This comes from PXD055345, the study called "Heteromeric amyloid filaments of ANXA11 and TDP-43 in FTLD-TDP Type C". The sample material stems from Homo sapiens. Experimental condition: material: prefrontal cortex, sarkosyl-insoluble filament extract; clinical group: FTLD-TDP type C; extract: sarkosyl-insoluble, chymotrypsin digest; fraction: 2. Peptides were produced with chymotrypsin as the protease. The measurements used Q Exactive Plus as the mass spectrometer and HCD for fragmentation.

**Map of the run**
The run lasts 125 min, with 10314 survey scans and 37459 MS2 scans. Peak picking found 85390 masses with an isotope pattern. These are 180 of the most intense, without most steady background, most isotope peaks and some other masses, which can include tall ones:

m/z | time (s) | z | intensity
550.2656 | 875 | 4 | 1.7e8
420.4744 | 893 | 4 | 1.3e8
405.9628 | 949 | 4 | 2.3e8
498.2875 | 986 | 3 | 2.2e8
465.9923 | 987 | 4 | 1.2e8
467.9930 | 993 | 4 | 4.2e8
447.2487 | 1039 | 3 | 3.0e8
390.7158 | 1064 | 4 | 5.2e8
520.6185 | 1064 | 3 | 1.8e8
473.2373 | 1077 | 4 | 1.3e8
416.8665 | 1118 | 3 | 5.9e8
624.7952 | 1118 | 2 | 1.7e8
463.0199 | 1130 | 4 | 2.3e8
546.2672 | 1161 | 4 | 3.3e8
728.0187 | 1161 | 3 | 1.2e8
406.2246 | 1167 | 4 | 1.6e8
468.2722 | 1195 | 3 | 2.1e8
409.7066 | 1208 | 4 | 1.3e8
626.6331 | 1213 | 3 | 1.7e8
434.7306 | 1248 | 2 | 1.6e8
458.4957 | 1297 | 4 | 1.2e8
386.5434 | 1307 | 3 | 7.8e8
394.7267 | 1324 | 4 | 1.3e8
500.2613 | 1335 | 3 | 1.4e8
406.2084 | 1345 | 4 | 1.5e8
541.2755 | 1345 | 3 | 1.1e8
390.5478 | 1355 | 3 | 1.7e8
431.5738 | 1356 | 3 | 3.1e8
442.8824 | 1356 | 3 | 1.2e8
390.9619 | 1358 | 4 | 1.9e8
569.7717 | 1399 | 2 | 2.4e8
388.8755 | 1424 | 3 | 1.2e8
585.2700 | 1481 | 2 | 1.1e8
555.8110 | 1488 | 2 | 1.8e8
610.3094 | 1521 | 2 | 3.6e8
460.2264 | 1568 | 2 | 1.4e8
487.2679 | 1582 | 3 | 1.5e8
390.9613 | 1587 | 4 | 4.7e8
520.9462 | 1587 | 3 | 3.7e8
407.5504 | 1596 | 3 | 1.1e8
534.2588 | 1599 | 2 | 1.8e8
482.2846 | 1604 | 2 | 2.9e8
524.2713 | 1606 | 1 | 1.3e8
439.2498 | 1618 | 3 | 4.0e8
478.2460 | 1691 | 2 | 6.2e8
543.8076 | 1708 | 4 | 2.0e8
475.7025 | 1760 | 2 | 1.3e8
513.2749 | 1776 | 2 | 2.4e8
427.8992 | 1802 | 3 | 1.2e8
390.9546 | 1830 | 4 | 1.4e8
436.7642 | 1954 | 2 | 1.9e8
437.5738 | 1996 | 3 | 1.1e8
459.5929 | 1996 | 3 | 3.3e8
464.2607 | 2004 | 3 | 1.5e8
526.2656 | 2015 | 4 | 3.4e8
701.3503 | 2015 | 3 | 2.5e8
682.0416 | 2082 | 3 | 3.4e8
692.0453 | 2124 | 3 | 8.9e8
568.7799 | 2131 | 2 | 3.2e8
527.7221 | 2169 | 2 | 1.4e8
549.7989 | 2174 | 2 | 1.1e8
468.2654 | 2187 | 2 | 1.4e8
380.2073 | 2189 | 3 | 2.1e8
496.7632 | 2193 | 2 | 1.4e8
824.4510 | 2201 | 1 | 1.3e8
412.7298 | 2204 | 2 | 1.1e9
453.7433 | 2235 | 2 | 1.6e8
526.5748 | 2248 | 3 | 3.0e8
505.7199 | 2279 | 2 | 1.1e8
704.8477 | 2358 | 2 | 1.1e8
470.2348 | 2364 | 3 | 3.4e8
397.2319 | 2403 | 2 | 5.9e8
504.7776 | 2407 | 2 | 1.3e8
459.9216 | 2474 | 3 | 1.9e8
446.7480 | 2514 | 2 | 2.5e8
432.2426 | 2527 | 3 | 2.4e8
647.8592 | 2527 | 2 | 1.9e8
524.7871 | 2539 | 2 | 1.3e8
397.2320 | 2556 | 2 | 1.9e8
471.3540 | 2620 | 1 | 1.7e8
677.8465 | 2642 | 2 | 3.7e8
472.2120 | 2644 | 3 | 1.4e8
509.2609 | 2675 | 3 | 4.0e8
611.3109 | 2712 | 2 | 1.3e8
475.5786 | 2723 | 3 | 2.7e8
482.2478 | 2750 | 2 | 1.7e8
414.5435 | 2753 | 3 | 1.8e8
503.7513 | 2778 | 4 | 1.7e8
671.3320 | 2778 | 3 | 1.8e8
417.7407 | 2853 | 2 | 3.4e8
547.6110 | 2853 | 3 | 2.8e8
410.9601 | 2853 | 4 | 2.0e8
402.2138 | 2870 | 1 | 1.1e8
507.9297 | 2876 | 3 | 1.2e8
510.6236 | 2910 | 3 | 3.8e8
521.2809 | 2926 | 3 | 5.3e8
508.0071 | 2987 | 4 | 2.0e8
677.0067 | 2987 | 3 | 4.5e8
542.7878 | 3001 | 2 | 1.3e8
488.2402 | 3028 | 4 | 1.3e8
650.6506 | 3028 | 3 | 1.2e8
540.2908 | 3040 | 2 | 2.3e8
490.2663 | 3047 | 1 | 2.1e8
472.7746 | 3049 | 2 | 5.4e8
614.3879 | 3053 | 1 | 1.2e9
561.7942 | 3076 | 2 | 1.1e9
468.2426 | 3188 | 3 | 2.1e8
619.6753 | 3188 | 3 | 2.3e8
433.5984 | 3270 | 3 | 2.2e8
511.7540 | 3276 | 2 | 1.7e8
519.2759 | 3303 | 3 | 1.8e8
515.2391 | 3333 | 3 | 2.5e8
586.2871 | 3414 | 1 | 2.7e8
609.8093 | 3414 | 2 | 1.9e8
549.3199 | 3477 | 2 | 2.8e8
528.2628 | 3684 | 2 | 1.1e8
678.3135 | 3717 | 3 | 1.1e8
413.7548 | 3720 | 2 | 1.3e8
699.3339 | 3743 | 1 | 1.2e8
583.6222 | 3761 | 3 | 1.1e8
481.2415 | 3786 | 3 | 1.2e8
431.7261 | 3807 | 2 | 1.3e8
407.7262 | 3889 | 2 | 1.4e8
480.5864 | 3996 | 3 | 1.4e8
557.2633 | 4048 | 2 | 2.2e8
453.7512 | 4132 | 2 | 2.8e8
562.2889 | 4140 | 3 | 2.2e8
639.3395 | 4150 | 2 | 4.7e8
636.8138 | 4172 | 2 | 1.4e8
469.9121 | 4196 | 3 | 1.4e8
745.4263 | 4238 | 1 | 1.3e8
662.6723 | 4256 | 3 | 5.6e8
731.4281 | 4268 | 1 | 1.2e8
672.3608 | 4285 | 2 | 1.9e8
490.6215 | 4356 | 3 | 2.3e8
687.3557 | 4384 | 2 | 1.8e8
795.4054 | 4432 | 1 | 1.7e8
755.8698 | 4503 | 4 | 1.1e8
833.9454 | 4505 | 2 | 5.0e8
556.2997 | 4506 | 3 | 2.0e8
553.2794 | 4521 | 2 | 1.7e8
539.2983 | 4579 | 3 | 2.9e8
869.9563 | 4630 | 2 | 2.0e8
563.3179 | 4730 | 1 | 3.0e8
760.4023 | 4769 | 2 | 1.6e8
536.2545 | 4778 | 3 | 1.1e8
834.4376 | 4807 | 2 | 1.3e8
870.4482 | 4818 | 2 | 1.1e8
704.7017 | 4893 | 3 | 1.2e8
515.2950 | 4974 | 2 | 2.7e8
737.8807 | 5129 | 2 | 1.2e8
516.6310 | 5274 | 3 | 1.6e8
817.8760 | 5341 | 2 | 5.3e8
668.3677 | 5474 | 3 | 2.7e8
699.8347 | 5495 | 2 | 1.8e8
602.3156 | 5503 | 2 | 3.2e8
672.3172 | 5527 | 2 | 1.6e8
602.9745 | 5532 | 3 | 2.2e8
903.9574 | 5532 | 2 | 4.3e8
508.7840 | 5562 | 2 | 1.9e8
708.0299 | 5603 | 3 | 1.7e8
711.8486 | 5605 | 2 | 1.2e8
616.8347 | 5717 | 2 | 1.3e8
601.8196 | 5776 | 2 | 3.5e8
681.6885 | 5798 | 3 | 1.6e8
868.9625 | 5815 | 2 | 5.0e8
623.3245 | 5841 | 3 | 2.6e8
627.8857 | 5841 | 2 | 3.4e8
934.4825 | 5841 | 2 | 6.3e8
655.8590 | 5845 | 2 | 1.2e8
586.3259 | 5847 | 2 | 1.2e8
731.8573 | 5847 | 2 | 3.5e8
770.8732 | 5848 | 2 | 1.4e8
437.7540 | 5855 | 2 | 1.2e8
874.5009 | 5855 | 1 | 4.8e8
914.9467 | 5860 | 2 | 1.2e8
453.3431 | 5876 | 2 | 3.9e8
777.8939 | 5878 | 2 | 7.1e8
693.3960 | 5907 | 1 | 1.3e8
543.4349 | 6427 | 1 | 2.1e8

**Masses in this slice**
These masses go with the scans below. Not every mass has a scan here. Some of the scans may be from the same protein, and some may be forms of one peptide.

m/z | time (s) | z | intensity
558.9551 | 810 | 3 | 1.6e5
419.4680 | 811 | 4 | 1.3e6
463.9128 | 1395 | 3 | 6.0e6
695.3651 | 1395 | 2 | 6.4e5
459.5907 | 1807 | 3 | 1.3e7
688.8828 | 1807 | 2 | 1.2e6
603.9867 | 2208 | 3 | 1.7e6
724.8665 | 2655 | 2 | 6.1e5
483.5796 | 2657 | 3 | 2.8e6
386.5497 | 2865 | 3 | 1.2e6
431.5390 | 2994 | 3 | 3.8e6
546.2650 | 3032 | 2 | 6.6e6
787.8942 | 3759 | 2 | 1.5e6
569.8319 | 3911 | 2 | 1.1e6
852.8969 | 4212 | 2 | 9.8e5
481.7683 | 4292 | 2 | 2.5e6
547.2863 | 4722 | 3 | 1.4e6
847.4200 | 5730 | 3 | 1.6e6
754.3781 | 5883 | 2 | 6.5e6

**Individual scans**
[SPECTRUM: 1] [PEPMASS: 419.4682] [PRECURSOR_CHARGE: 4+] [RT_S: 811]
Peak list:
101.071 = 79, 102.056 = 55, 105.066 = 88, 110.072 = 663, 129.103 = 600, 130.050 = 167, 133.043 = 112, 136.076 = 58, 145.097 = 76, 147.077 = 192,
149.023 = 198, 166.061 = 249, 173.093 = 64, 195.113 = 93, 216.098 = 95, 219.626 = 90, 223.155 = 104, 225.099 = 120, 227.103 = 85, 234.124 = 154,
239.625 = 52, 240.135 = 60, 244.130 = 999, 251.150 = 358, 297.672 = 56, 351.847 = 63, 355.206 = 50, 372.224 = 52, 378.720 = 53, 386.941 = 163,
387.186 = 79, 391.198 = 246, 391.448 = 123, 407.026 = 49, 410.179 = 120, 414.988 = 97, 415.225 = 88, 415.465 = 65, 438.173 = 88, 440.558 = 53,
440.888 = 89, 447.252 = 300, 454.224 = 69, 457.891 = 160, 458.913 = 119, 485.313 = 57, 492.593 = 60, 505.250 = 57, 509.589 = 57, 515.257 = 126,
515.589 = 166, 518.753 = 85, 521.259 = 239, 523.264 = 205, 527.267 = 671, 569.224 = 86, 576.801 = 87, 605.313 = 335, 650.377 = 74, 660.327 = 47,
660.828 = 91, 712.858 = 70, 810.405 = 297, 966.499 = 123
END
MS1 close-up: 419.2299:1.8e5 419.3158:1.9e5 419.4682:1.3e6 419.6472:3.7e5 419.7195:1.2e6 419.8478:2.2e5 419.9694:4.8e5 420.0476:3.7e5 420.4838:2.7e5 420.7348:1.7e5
Hits:
* IHSQGVC[Carbamidomethyl]HRDIKPQ	0.99
Protein: Glycogen synthase kinase-3 alpha (GSK3A, P49840)
Annotated peaks: [(147.077, "y1"), (244.130, "y2"), (372.224, "y3"), (485.313, "y4"), (378.720, "y6(2+)"), (447.252, "y7(2+)"), (527.267, "y8(2+)"), (351.847, "y8(3+)"), (576.801, "y9(2+)"), (605.313, "y10(2+)"), (712.858, "y12(2+)"), (521.259, "y13(3+)"), (391.198, "y13(4+)"), (251.150, "b2"), (523.264, "b5"), (130.050, "y1-17"), (227.103, "y2-17"), (518.753, "y8-17(2+)"), (660.828, "y11-17(2+)"), (505.250, "b5-18"), (223.155, "a2"), (216.098, "internal SQ"), (225.099, "internal HS"), (410.179, "internal HSQG"), (569.224, "internal C[Carbamidomethyl]HRD"), (101.071, "immonium Q"), (110.072, "immonium H"), (133.043, "immonium C(cam)"), (391.448, "y13(4+) 13C")]

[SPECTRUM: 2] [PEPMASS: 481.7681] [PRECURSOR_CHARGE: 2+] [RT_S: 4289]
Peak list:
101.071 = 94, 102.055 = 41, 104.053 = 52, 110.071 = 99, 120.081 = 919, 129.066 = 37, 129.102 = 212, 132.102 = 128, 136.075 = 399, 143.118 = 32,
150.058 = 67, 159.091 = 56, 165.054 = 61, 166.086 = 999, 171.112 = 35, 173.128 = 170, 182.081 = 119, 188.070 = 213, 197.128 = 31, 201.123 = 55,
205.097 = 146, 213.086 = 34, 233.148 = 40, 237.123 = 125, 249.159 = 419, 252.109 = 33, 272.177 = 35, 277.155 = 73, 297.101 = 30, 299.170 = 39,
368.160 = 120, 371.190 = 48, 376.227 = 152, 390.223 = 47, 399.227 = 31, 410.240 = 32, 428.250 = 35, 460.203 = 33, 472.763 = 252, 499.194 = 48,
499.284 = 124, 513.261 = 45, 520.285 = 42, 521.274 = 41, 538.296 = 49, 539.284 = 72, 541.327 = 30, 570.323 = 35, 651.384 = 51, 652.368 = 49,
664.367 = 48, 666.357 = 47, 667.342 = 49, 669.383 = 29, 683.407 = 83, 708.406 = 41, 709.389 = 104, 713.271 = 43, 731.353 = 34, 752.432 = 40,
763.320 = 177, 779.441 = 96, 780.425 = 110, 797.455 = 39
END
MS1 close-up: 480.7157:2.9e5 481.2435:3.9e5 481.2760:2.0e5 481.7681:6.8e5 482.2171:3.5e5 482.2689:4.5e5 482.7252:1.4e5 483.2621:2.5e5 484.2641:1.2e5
Hits:
* QGLKELGAF	0.75
* something else	0.25
Protein: Very long-chain specific acyl-CoA dehydrogenase, mitochondrial (ACADVL, P49748), if the peptide is right
Annotated peaks: [(166.086, "y1"), (237.123, "y2"), (664.367, "y6"), (299.170, "b3"), (669.383, "b6"), (797.455, "b8"), (399.227, "b8(2+)"), (410.240, "b4-17"), (538.296, "b5-18"), (539.284, "b5-17"), (651.384, "b6-18"), (652.368, "b6-17"), (708.406, "b7-18"), (709.389, "b7-17"), (779.441, "b8-18"), (780.425, "b8-17"), (390.223, "b8-18(2+)"), (101.071, "a1"), (472.763, "p-18(2+)"), (129.066, "internal GA"), (143.118, "internal GL-28"), (171.112, "internal GL"), (371.190, "internal ELGA"), (428.250, "internal GLKE"), (102.055, "immonium E"), (120.081, "immonium F")]

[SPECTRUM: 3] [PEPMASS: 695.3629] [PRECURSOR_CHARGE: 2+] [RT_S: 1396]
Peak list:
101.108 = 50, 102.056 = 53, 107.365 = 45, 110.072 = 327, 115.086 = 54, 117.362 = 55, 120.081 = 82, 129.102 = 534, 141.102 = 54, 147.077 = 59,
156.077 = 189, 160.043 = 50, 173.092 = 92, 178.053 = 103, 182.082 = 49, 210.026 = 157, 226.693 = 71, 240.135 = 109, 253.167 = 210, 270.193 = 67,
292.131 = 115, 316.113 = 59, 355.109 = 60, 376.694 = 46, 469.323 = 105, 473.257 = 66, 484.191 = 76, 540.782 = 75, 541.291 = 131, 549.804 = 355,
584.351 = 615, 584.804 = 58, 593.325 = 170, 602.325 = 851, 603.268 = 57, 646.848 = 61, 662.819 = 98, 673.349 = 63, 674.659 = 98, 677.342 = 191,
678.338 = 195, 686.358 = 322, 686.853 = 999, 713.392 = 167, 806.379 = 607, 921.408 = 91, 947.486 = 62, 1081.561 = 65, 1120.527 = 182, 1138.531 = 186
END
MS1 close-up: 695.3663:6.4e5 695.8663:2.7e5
Hits:
* LRAKDEASARSW	0.99
Protein: Alpha-1-syntrophin (SNTA1, Q13424)
Annotated peaks: [(292.131, "y2"), (677.342, "y6"), (806.379, "y7"), (921.408, "y8"), (1120.527, "y10"), (270.193, "b2"), (469.323, "b4"), (584.351, "b5"), (713.392, "b6"), (549.804, "b10(2+)"), (593.325, "b11(2+)"), (253.167, "b2-17"), (1081.561, "b10-17"), (541.291, "b10-17(2+)"), (584.804, "b11-17(2+)"), (686.358, "p-18(2+)"), (686.853, "p-17(2+)"), (316.113, "internal DEA"), (101.108, "immonium K"), (102.056, "immonium E")]

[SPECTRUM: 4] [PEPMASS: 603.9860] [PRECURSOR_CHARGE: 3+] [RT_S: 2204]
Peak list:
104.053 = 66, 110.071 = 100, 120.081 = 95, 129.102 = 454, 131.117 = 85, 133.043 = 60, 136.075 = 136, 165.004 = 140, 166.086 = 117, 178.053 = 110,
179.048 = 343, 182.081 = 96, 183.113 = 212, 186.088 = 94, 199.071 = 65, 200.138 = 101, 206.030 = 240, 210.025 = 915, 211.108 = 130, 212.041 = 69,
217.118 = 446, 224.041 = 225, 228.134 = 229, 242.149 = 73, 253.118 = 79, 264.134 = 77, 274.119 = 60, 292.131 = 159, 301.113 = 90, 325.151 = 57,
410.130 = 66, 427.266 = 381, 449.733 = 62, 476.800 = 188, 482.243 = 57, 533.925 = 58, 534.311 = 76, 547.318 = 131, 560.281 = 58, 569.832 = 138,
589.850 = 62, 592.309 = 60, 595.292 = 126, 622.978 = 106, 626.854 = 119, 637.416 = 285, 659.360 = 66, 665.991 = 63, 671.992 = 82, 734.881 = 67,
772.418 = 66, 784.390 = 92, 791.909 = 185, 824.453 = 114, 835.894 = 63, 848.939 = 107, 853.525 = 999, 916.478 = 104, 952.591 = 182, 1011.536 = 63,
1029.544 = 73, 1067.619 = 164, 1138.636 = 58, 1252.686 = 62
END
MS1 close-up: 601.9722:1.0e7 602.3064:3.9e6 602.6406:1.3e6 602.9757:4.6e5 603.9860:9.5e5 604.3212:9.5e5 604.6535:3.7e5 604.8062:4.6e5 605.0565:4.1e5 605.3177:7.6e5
Hits:
* LNGGSENADVPVVRGKPT	0.99
Protein: KH domain-containing, RNA-binding, signal transduction-associated protein 3 (KHDRBS3, O75525)
Annotated peaks: [(217.118, "y2"), (853.525, "y8"), (427.266, "y8(2+)"), (952.591, "y9"), (476.800, "y9(2+)"), (1067.619, "y10"), (534.311, "y10(2+)"), (569.832, "y11(2+)"), (626.854, "y12(2+)"), (791.909, "y16(2+)"), (848.939, "y17(2+)"), (228.134, "b2"), (211.108, "b2-17"), (325.151, "b4-17"), (200.138, "a2"), (301.113, "internal NAD"), (637.416, "internal PVVRGK")]

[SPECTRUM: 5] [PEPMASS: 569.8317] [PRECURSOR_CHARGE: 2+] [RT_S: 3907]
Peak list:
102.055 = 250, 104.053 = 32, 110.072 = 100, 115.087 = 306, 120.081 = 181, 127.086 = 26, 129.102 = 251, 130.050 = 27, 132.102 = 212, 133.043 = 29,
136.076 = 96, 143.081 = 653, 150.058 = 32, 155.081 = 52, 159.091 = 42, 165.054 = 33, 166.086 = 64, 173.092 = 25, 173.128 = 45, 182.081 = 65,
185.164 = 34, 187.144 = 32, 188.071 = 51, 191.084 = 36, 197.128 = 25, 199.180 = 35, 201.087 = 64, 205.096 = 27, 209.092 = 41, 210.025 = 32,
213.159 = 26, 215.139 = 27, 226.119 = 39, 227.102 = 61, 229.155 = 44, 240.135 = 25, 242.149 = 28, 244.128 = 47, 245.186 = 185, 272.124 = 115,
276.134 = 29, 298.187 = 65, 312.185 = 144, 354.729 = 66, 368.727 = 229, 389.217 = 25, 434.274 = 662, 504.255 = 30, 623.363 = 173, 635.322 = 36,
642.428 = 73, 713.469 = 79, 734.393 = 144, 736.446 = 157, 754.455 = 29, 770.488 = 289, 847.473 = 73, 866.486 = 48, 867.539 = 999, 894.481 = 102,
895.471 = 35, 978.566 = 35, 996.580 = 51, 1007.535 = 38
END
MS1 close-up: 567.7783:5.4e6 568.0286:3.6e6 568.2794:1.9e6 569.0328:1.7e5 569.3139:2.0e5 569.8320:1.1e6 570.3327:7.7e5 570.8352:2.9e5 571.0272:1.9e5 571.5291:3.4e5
Hits:
* AAEPGAARAVLL	0.99
Protein: Alpha-1-syntrophin (SNTA1, Q13424)
Annotated peaks: [(132.102, "y1"), (245.186, "y2"), (642.428, "y6"), (713.469, "y7"), (770.488, "y8"), (867.539, "y9"), (434.274, "y9(2+)"), (996.580, "y10"), (143.081, "b2"), (272.124, "b3"), (894.481, "b10"), (978.566, "y10-18"), (115.087, "a2"), (244.128, "a3"), (866.486, "a10"), (127.086, "internal PG-28"), (155.081, "internal PG"), (173.092, "internal AE-28"), (185.164, "internal VL-28"), (201.087, "internal AE"), (209.092, "internal EP-18"), (213.159, "internal VL"), (226.119, "internal PGA"), (227.102, "internal EP"), (102.055, "immonium E")]

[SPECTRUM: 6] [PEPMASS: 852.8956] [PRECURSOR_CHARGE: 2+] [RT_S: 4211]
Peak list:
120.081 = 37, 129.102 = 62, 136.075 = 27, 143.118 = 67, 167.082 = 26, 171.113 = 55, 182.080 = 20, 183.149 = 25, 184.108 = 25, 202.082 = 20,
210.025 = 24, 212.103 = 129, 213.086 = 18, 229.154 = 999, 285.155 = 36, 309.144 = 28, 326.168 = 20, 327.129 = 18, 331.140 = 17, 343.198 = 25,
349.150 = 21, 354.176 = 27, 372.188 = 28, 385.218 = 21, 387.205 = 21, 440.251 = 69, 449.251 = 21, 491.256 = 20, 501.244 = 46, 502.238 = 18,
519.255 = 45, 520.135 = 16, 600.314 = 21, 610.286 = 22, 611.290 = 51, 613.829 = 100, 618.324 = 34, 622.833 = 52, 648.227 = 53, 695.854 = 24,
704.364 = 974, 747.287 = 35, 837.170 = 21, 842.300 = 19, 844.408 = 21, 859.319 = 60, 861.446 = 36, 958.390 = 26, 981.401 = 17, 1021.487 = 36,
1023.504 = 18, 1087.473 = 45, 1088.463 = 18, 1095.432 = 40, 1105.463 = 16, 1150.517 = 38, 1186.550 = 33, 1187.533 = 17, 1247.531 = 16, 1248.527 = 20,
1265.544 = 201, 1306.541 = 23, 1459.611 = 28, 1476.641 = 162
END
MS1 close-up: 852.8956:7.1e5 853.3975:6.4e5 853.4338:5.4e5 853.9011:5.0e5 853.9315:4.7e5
Hits:
* AVNSFVKDC[Carbamidomethyl]EDPNPL	0.99
Protein: AP-2 complex subunit beta (AP2B1, P63010)
Annotated peaks: [(229.154, "y2"), (343.198, "y3"), (440.251, "y4"), (1087.473, "y9"), (1186.550, "y10"), (171.113, "b2"), (285.155, "b3"), (372.188, "b4"), (519.255, "b5"), (618.324, "b6"), (861.446, "b8"), (1150.517, "b10"), (1265.544, "b11"), (1476.641, "b13"), (326.168, "y3-17"), (354.176, "b4-18"), (501.244, "b5-18"), (600.314, "b6-18"), (1247.531, "b11-18"), (1248.527, "b11-17"), (1459.611, "b13-17"), (143.118, "a2"), (184.108, "internal PN-28"), (202.082, "internal NS"), (212.103, "internal PN"), (213.086, "internal DP"), (327.129, "internal DPN"), (331.140, "internal NSF-18"), (349.150, "internal NSF"), (520.135, "internal DC[Carbamidomethyl]ED"), (120.081, "immonium F")]

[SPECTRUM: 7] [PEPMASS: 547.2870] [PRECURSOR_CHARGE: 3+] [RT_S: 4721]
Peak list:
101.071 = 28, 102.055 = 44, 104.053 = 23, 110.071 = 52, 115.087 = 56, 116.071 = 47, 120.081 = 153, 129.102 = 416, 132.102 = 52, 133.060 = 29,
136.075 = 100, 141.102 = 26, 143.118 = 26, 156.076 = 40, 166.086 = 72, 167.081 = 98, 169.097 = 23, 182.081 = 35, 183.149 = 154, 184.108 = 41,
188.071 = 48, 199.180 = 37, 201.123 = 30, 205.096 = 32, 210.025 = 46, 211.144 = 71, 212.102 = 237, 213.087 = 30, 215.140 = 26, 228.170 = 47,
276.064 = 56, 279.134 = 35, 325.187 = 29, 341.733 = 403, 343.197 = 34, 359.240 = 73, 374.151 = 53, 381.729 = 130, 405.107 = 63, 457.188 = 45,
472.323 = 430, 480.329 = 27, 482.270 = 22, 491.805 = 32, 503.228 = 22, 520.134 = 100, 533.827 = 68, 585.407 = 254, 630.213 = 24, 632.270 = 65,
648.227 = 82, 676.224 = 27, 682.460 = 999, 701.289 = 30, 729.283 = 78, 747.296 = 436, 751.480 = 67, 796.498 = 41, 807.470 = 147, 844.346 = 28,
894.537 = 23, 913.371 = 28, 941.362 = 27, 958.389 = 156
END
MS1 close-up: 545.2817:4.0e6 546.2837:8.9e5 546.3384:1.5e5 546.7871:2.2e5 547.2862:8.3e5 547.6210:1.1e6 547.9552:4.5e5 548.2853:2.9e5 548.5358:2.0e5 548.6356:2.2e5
Hits:
* VKDC[Carbamidomethyl]EDPNPLIRAL	0.98
Protein: AP-2 complex subunit beta (AP2B1, P63010) (or a close relative)
Annotated peaks: [(132.102, "y1"), (359.240, "y3"), (472.323, "y4"), (585.407, "y5"), (682.460, "y6"), (341.733, "y6(2+)"), (796.498, "y7"), (228.170, "b2"), (343.197, "b3"), (503.228, "b4"), (632.270, "b5"), (747.296, "b6"), (374.151, "b6(2+)"), (844.346, "b7"), (958.389, "b8"), (211.144, "b2-17"), (325.187, "b3-18"), (729.283, "b6-18"), (941.362, "b8-17"), (184.108, "internal PN-28"), (212.102, "internal PN"), (213.087, "internal DP"), (276.064, "internal DC[Carbamidomethyl]"), (405.107, "internal DC[Carbamidomethyl]E"), (480.329, "internal PLIR"), (520.134, "internal DC[Carbamidomethyl]ED"), (102.055, "immonium E")]

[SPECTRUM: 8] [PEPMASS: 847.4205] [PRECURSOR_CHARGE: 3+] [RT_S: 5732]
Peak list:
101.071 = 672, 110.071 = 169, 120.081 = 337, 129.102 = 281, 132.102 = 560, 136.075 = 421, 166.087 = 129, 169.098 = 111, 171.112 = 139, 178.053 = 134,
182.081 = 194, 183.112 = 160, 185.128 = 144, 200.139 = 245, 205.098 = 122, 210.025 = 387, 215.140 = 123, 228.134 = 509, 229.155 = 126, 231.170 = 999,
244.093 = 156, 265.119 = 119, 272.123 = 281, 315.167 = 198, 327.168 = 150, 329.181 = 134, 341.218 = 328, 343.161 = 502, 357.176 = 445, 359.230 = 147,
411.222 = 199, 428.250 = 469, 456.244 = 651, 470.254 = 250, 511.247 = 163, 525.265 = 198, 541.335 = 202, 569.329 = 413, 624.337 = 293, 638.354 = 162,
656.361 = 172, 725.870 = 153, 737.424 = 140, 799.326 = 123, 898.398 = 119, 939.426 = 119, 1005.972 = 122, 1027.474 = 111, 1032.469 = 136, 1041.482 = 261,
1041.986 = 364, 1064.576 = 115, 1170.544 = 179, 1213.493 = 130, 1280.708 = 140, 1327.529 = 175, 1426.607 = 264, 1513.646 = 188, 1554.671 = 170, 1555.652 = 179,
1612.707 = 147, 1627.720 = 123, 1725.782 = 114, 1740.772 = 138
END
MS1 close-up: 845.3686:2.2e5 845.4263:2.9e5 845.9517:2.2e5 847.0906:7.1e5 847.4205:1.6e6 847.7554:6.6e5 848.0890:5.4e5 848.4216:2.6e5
Hits:
* VGDAILSVNGEDLSSATHDEAVQVL isolated at M+1	0.90
Protein: Alpha-1-syntrophin (SNTA1, Q13424)
Annotated peaks: [(132.102, "y1"), (231.170, "y2"), (359.230, "y3"), (272.123, "b3"), (343.161, "b4"), (456.244, "b5"), (569.329, "b6"), (656.361, "b7"), (1005.972, "b20(2+)"), (1041.482, "b21(2+)"), (341.218, "y3-18"), (638.354, "b7-18"), (737.424, "b8-18"), (1032.469, "b21-18(2+)"), (129.102, "a2"), (315.167, "a4"), (428.250, "a5"), (541.335, "a6"), (244.093, "internal GDA"), (357.176, "internal GDAI"), (101.071, "immonium Q"), (110.071, "immonium H"), (1041.986, "b21(2+) 13C")]

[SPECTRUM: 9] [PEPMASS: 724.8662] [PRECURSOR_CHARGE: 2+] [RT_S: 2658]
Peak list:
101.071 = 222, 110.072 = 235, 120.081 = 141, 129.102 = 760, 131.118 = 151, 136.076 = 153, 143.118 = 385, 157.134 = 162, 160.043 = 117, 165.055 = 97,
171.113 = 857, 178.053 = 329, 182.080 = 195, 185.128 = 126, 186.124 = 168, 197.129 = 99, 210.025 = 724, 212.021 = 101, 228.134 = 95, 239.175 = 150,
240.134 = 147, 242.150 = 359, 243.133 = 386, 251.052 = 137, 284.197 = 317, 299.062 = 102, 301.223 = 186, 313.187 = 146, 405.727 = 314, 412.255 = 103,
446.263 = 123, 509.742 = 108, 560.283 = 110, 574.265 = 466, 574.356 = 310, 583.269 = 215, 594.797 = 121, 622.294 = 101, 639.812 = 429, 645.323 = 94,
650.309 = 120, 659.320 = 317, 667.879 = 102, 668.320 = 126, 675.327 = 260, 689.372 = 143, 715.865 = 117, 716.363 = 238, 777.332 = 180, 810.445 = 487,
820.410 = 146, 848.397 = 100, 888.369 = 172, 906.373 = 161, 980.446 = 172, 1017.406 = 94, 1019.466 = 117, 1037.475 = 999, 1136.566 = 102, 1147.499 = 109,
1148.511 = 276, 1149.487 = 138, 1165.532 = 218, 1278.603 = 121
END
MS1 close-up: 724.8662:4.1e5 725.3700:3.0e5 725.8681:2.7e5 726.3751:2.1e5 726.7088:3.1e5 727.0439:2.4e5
Hits:
* VALQGC[Carbamidomethyl]MDKGKEL	0.99
Protein: Very long-chain specific acyl-CoA dehydrogenase, mitochondrial (ACADVL, P49748)
Annotated peaks: [(446.263, "y4"), (574.356, "y5"), (980.446, "y8"), (1037.475, "y9"), (1165.532, "y10"), (583.269, "y10(2+)"), (1278.603, "y11"), (639.812, "y11(2+)"), (675.327, "y12(2+)"), (171.113, "b2"), (284.197, "b3"), (412.255, "b4"), (594.797, "b11(2+)"), (659.320, "b12(2+)"), (243.133, "y2-18"), (1019.466, "y9-18"), (1148.511, "y10-17"), (574.265, "y10-18(2+)"), (650.309, "b12-18(2+)"), (143.118, "a2"), (715.865, "p-18(2+)"), (157.134, "internal AL-28"), (185.128, "internal AL"), (186.124, "internal KG"), (242.150, "internal LQ"), (313.187, "internal ALQ"), (101.071, "immonium Q")]

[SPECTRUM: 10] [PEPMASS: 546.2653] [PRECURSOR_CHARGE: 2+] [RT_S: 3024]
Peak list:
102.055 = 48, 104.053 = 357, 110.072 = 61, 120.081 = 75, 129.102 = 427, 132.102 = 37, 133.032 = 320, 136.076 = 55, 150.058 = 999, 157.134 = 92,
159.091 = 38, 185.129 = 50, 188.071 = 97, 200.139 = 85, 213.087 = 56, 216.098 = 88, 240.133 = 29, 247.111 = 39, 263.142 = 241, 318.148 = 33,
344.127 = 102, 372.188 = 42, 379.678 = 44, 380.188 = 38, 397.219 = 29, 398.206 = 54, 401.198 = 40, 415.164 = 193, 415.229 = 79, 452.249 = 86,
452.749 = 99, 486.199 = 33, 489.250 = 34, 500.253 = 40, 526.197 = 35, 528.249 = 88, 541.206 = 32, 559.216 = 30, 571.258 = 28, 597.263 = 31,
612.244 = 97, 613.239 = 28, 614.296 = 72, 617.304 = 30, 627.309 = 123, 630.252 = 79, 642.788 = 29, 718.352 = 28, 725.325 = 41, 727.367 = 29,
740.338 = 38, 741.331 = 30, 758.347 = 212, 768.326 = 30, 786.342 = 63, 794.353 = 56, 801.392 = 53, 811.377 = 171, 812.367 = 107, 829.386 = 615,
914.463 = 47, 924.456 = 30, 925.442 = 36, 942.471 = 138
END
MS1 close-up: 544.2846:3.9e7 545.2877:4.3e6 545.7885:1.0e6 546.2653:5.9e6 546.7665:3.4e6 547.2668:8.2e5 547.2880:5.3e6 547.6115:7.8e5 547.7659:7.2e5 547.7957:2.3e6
Hits:
* AKSQPDMAIM	0.98
Protein: AP-2 complex subunit beta (AP2B1, P63010) (or a close relative)
Annotated peaks: [(150.058, "y1"), (263.142, "y2"), (200.139, "b2"), (415.229, "b4"), (627.309, "b6"), (758.347, "b7"), (379.678, "b7(2+)"), (829.386, "b8"), (942.471, "b9"), (397.219, "b4-18"), (398.206, "b4-17"), (740.338, "b7-18"), (811.377, "b8-18"), (812.367, "b8-17"), (924.456, "b9-18"), (925.442, "b9-17"), (801.392, "a8"), (157.134, "internal AI-28"), (185.129, "internal AI"), (213.087, "internal PD"), (216.098, "internal SQ"), (344.127, "internal PDM"), (415.164, "internal PDMA"), (528.249, "internal PDMAI"), (104.053, "immonium M")]

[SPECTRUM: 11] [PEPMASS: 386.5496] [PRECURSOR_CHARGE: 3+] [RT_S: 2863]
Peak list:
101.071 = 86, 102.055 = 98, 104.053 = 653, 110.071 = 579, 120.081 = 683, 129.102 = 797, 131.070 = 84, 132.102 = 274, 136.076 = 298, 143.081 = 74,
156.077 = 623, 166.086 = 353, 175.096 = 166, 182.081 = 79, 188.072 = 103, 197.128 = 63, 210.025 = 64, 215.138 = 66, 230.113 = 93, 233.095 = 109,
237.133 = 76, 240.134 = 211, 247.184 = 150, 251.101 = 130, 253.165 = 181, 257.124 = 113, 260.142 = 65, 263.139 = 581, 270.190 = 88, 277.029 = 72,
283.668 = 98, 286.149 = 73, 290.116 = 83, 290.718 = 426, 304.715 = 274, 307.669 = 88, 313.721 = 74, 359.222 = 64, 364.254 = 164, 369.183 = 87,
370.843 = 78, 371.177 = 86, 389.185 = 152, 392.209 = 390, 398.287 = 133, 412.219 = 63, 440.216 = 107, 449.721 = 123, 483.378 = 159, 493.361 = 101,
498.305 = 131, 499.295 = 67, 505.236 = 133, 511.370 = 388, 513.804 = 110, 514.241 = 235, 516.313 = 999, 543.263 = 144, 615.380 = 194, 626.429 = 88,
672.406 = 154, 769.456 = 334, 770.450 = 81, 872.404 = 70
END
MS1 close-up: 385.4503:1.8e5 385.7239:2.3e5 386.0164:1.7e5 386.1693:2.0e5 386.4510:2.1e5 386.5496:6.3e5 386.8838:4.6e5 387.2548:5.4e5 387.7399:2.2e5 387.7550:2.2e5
Hits:
* MKEPGVERVL	0.99
Protein: Very long-chain specific acyl-CoA dehydrogenase, mitochondrial (ACADVL, P49748)
Annotated peaks: [(132.102, "y1"), (516.313, "y4"), (615.380, "y5"), (672.406, "y6"), (769.456, "y7"), (513.804, "y9(2+)"), (260.142, "b2"), (389.185, "b3"), (543.263, "b5"), (498.305, "y4-18"), (371.177, "b3-18"), (412.219, "internal KEPG"), (102.055, "immonium E"), (104.053, "immonium M")]

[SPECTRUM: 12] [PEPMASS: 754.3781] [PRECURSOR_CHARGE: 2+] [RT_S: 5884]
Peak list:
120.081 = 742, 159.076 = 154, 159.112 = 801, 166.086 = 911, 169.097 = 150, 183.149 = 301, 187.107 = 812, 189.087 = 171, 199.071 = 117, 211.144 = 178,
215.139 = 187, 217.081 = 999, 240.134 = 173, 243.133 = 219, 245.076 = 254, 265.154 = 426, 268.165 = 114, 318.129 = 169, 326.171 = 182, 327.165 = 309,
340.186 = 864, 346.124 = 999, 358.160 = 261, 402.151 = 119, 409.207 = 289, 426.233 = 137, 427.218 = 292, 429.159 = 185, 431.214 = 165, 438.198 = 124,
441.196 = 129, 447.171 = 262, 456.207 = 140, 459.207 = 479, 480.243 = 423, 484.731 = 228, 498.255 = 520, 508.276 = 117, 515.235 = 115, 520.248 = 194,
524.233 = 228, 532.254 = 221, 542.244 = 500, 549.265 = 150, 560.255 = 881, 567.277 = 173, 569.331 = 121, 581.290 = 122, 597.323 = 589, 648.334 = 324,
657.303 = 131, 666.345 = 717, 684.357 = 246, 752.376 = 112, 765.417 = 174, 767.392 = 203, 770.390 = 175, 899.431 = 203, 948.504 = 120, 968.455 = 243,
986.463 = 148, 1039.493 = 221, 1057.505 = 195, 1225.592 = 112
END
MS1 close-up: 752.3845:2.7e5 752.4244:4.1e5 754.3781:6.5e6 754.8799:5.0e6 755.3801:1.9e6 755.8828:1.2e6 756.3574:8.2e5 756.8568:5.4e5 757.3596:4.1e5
Hits:
* TDELTPIESAVSVF	0.99
Protein: NADH dehydrogenase [ubiquinone] iron-sulfur protein 3, mitochondrial (NDUFS3, O75489)
Annotated peaks: [(166.086, "y1"), (265.154, "y2"), (948.504, "y9"), (217.081, "b2"), (346.124, "b3"), (459.207, "b4"), (560.255, "b5"), (657.303, "b6"), (770.390, "b7"), (899.431, "b8"), (986.463, "b9"), (1057.505, "b10"), (199.071, "b2-18"), (441.196, "b4-18"), (542.244, "b5-18"), (752.376, "b7-18"), (968.455, "b9-18"), (1039.493, "b10-18"), (1225.592, "b12-18"), (189.087, "a2"), (318.129, "a3"), (431.214, "a4"), (159.076, "internal SA"), (159.112, "internal VS-28"), (169.097, "internal VS-18"), (183.149, "internal PI-28"), (187.107, "internal VS"), (211.144, "internal PI"), (215.139, "internal LT"), (243.133, "internal EL"), (245.076, "internal DE"), (340.186, "internal PIE"), (358.160, "internal DEL"), (427.218, "internal PIES"), (498.255, "internal PIESA"), (597.323, "internal PIESAV"), (120.081, "immonium F")]

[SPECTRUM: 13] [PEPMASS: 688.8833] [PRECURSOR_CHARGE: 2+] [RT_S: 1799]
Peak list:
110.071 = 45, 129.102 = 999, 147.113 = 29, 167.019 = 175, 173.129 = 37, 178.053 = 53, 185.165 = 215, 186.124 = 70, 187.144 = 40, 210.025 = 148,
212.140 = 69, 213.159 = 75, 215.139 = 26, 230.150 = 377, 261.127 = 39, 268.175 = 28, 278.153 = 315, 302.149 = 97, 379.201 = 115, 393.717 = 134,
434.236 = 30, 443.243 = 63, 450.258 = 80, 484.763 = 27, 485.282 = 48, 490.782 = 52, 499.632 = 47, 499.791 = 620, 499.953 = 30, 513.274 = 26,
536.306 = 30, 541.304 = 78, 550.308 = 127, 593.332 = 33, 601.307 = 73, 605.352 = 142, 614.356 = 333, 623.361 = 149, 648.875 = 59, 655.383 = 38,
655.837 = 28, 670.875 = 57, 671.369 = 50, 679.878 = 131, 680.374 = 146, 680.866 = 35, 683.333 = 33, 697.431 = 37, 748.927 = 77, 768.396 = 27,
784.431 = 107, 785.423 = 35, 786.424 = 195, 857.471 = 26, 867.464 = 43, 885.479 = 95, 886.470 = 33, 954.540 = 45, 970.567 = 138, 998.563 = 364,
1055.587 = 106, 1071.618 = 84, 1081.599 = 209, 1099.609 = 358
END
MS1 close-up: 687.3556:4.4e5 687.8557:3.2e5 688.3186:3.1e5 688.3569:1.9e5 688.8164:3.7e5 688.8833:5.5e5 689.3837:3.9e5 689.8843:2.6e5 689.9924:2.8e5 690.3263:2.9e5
Hits:
* KRLQEETLTKM	0.99
Protein: KH domain-containing, RNA-binding, signal transduction-associated protein 3 (KHDRBS3, O75525)
Annotated peaks: [(278.153, "y2"), (379.201, "y3"), (593.332, "y5"), (655.383, "b5"), (784.431, "b6"), (885.479, "b7"), (443.243, "b7(2+)"), (998.563, "b8"), (1099.609, "b9"), (550.308, "b9(2+)"), (614.356, "b10(2+)"), (261.127, "y2-17"), (268.175, "b2-17"), (867.464, "b7-18"), (434.236, "b7-18(2+)"), (490.782, "b8-18(2+)"), (1081.599, "b9-18"), (541.304, "b9-18(2+)"), (605.352, "b10-18(2+)"), (970.567, "a8"), (1071.618, "a9"), (679.878, "p-18(2+)"), (680.374, "p-17(2+)"), (187.144, "internal TL-28"), (212.140, "internal TK-18"), (215.139, "internal TL"), (230.150, "internal TK")]

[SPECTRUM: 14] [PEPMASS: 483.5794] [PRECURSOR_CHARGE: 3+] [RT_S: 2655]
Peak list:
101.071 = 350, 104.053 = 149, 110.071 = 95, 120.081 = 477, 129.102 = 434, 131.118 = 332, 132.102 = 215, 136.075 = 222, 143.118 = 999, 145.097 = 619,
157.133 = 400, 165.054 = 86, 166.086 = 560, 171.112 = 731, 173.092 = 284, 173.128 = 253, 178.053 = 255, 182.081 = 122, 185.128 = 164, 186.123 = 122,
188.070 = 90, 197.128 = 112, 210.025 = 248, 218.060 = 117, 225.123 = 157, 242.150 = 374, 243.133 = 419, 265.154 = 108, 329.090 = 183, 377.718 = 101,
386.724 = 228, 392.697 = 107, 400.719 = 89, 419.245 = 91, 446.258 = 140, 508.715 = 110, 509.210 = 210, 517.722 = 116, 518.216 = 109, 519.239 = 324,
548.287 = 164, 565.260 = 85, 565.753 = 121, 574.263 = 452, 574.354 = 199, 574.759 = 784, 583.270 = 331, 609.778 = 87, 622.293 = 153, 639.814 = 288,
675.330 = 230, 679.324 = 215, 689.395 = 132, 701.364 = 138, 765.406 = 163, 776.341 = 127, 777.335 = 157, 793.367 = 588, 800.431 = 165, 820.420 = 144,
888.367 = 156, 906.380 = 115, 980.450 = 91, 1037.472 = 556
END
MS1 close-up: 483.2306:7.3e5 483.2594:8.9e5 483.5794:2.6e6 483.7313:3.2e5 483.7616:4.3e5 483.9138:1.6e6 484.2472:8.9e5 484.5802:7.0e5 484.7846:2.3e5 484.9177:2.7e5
Same neutral mass as scan 9, at another charge and at about the same time. Recurring here: that scan's b2, y4, y5, y8, y9, y10(2+), y11(2+) and y12(2+).
Hits:
* VALQGC[Carbamidomethyl]MDKGKEL	0.99
Protein: Very long-chain specific acyl-CoA dehydrogenase, mitochondrial (ACADVL, P49748)
Annotated peaks: [(132.102, "y1"), (446.258, "y4"), (574.354, "y5"), (820.420, "y7"), (980.450, "y8"), (1037.472, "y9"), (519.239, "y9(2+)"), (583.270, "y10(2+)"), (639.814, "y11(2+)"), (675.330, "y12(2+)"), (171.112, "b2"), (243.133, "y2-18"), (574.263, "y10-18(2+)"), (574.759, "y10-17(2+)"), (143.118, "a2"), (101.071, "immonium Q"), (104.053, "immonium M")]

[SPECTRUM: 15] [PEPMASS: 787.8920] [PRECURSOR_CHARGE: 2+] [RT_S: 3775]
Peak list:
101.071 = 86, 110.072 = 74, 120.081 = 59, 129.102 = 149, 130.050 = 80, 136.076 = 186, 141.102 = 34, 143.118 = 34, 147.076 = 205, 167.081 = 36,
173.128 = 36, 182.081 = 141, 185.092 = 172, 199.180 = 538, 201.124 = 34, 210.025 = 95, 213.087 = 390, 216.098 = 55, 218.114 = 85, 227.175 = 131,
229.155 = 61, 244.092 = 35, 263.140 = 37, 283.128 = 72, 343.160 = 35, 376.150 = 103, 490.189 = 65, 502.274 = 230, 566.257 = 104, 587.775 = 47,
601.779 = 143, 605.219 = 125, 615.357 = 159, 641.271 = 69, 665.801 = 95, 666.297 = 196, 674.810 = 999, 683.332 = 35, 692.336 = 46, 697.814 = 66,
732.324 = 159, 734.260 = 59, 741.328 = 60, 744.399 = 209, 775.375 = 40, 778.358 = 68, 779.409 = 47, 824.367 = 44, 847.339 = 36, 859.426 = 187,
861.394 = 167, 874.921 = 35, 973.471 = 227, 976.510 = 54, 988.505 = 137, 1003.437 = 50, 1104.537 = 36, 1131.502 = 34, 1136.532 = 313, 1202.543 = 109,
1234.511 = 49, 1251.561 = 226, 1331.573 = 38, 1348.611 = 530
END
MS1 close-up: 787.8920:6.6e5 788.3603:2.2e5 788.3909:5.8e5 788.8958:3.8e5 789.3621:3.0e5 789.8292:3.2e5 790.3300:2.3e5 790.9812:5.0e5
Hits:
* LIPDYNDEIRQAQ	0.99
Protein: KH domain-containing, RNA-binding, signal transduction-associated protein 3 (KHDRBS3, O75525)
Annotated peaks: [(147.076, "y1"), (218.114, "y2"), (502.274, "y4"), (615.357, "y5"), (744.399, "y6"), (859.426, "y7"), (973.471, "y8"), (1136.532, "y9"), (1251.561, "y10"), (1348.611, "y11"), (674.810, "y11(2+)"), (227.175, "b2"), (130.050, "y1-17"), (1331.573, "y11-17"), (665.801, "y11-18(2+)"), (666.297, "y11-17(2+)"), (199.180, "a2"), (185.092, "internal PD-28"), (213.087, "internal PD"), (376.150, "internal PDY"), (490.189, "internal PDYN"), (605.219, "internal PDYND"), (734.260, "internal PDYNDE"), (101.071, "immonium Q"), (136.076, "immonium Y")]

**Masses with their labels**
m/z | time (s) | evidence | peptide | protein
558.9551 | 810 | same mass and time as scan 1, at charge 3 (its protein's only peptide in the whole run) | IHSQGVC[Carbamidomethyl]HRDIKPQ | GSK3A (rests on one peptide)
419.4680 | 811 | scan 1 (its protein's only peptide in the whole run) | IHSQGVC[Carbamidomethyl]HRDIKPQ | GSK3A (rests on one peptide)
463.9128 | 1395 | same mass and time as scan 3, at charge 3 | LRAKDEASARSW | SNTA1
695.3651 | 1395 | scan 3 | LRAKDEASARSW | SNTA1
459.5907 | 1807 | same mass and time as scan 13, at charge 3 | KRLQEETLTKM | KHDRBS3
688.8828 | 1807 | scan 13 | KRLQEETLTKM | KHDRBS3
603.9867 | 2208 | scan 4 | LNGGSENADVPVVRGKPT | KHDRBS3
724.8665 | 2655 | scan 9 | VALQGC[Carbamidomethyl]MDKGKEL | ACADVL
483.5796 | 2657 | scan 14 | VALQGC[Carbamidomethyl]MDKGKEL | ACADVL
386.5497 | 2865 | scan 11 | MKEPGVERVL | ACADVL
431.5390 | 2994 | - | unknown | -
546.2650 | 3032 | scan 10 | AKSQPDMAIM | AP2B1 (or a close relative)
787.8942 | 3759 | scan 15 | LIPDYNDEIRQAQ | KHDRBS3
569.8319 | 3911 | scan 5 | AAEPGAARAVLL | SNTA1
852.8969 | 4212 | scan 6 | AVNSFVKDC[Carbamidomethyl]EDPNPL | AP2B1
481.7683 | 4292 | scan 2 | QGLKELGAF (uncertain) | ACADVL, if the peptide is right
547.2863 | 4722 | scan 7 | VKDC[Carbamidomethyl]EDPNPLIRAL | AP2B1 (or a close relative)
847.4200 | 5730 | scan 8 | VGDAILSVNGEDLSSATHDEAVQVL isolated at M+1 | SNTA1
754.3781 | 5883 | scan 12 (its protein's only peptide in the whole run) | TDELTPIESAVSVF | NDUFS3 (rests on one peptide)

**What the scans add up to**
- Scans 3, 5 and 8: 3 peptides of Alpha-1-syntrophin (SNTA1, Q13424). These scans cover residues 131-155, 249-260 and 435-446 of its 505 residues.
- Scans 4, 13 and 15: 3 peptides of KH domain-containing, RNA-binding, signal transduction-associated protein 3 (KHDRBS3, O75525). These scans cover residues 85-95, 155-167 and 174-191 of its 346 residues.
- Scans 6, 7 and 10: 3 peptides of AP-2 complex subunit beta (AP2B1, P63010). These scans cover residues 77-105 of its 937 residues. 2 of the peptides could also come from a close relative.
- Scans 9, 11 and 14: 2 peptides of Very long-chain specific acyl-CoA dehydrogenase, mitochondrial (ACADVL, P49748). These scans cover residues 443-452 and 472-484 of its 655 residues. Scan 2 may belong here too.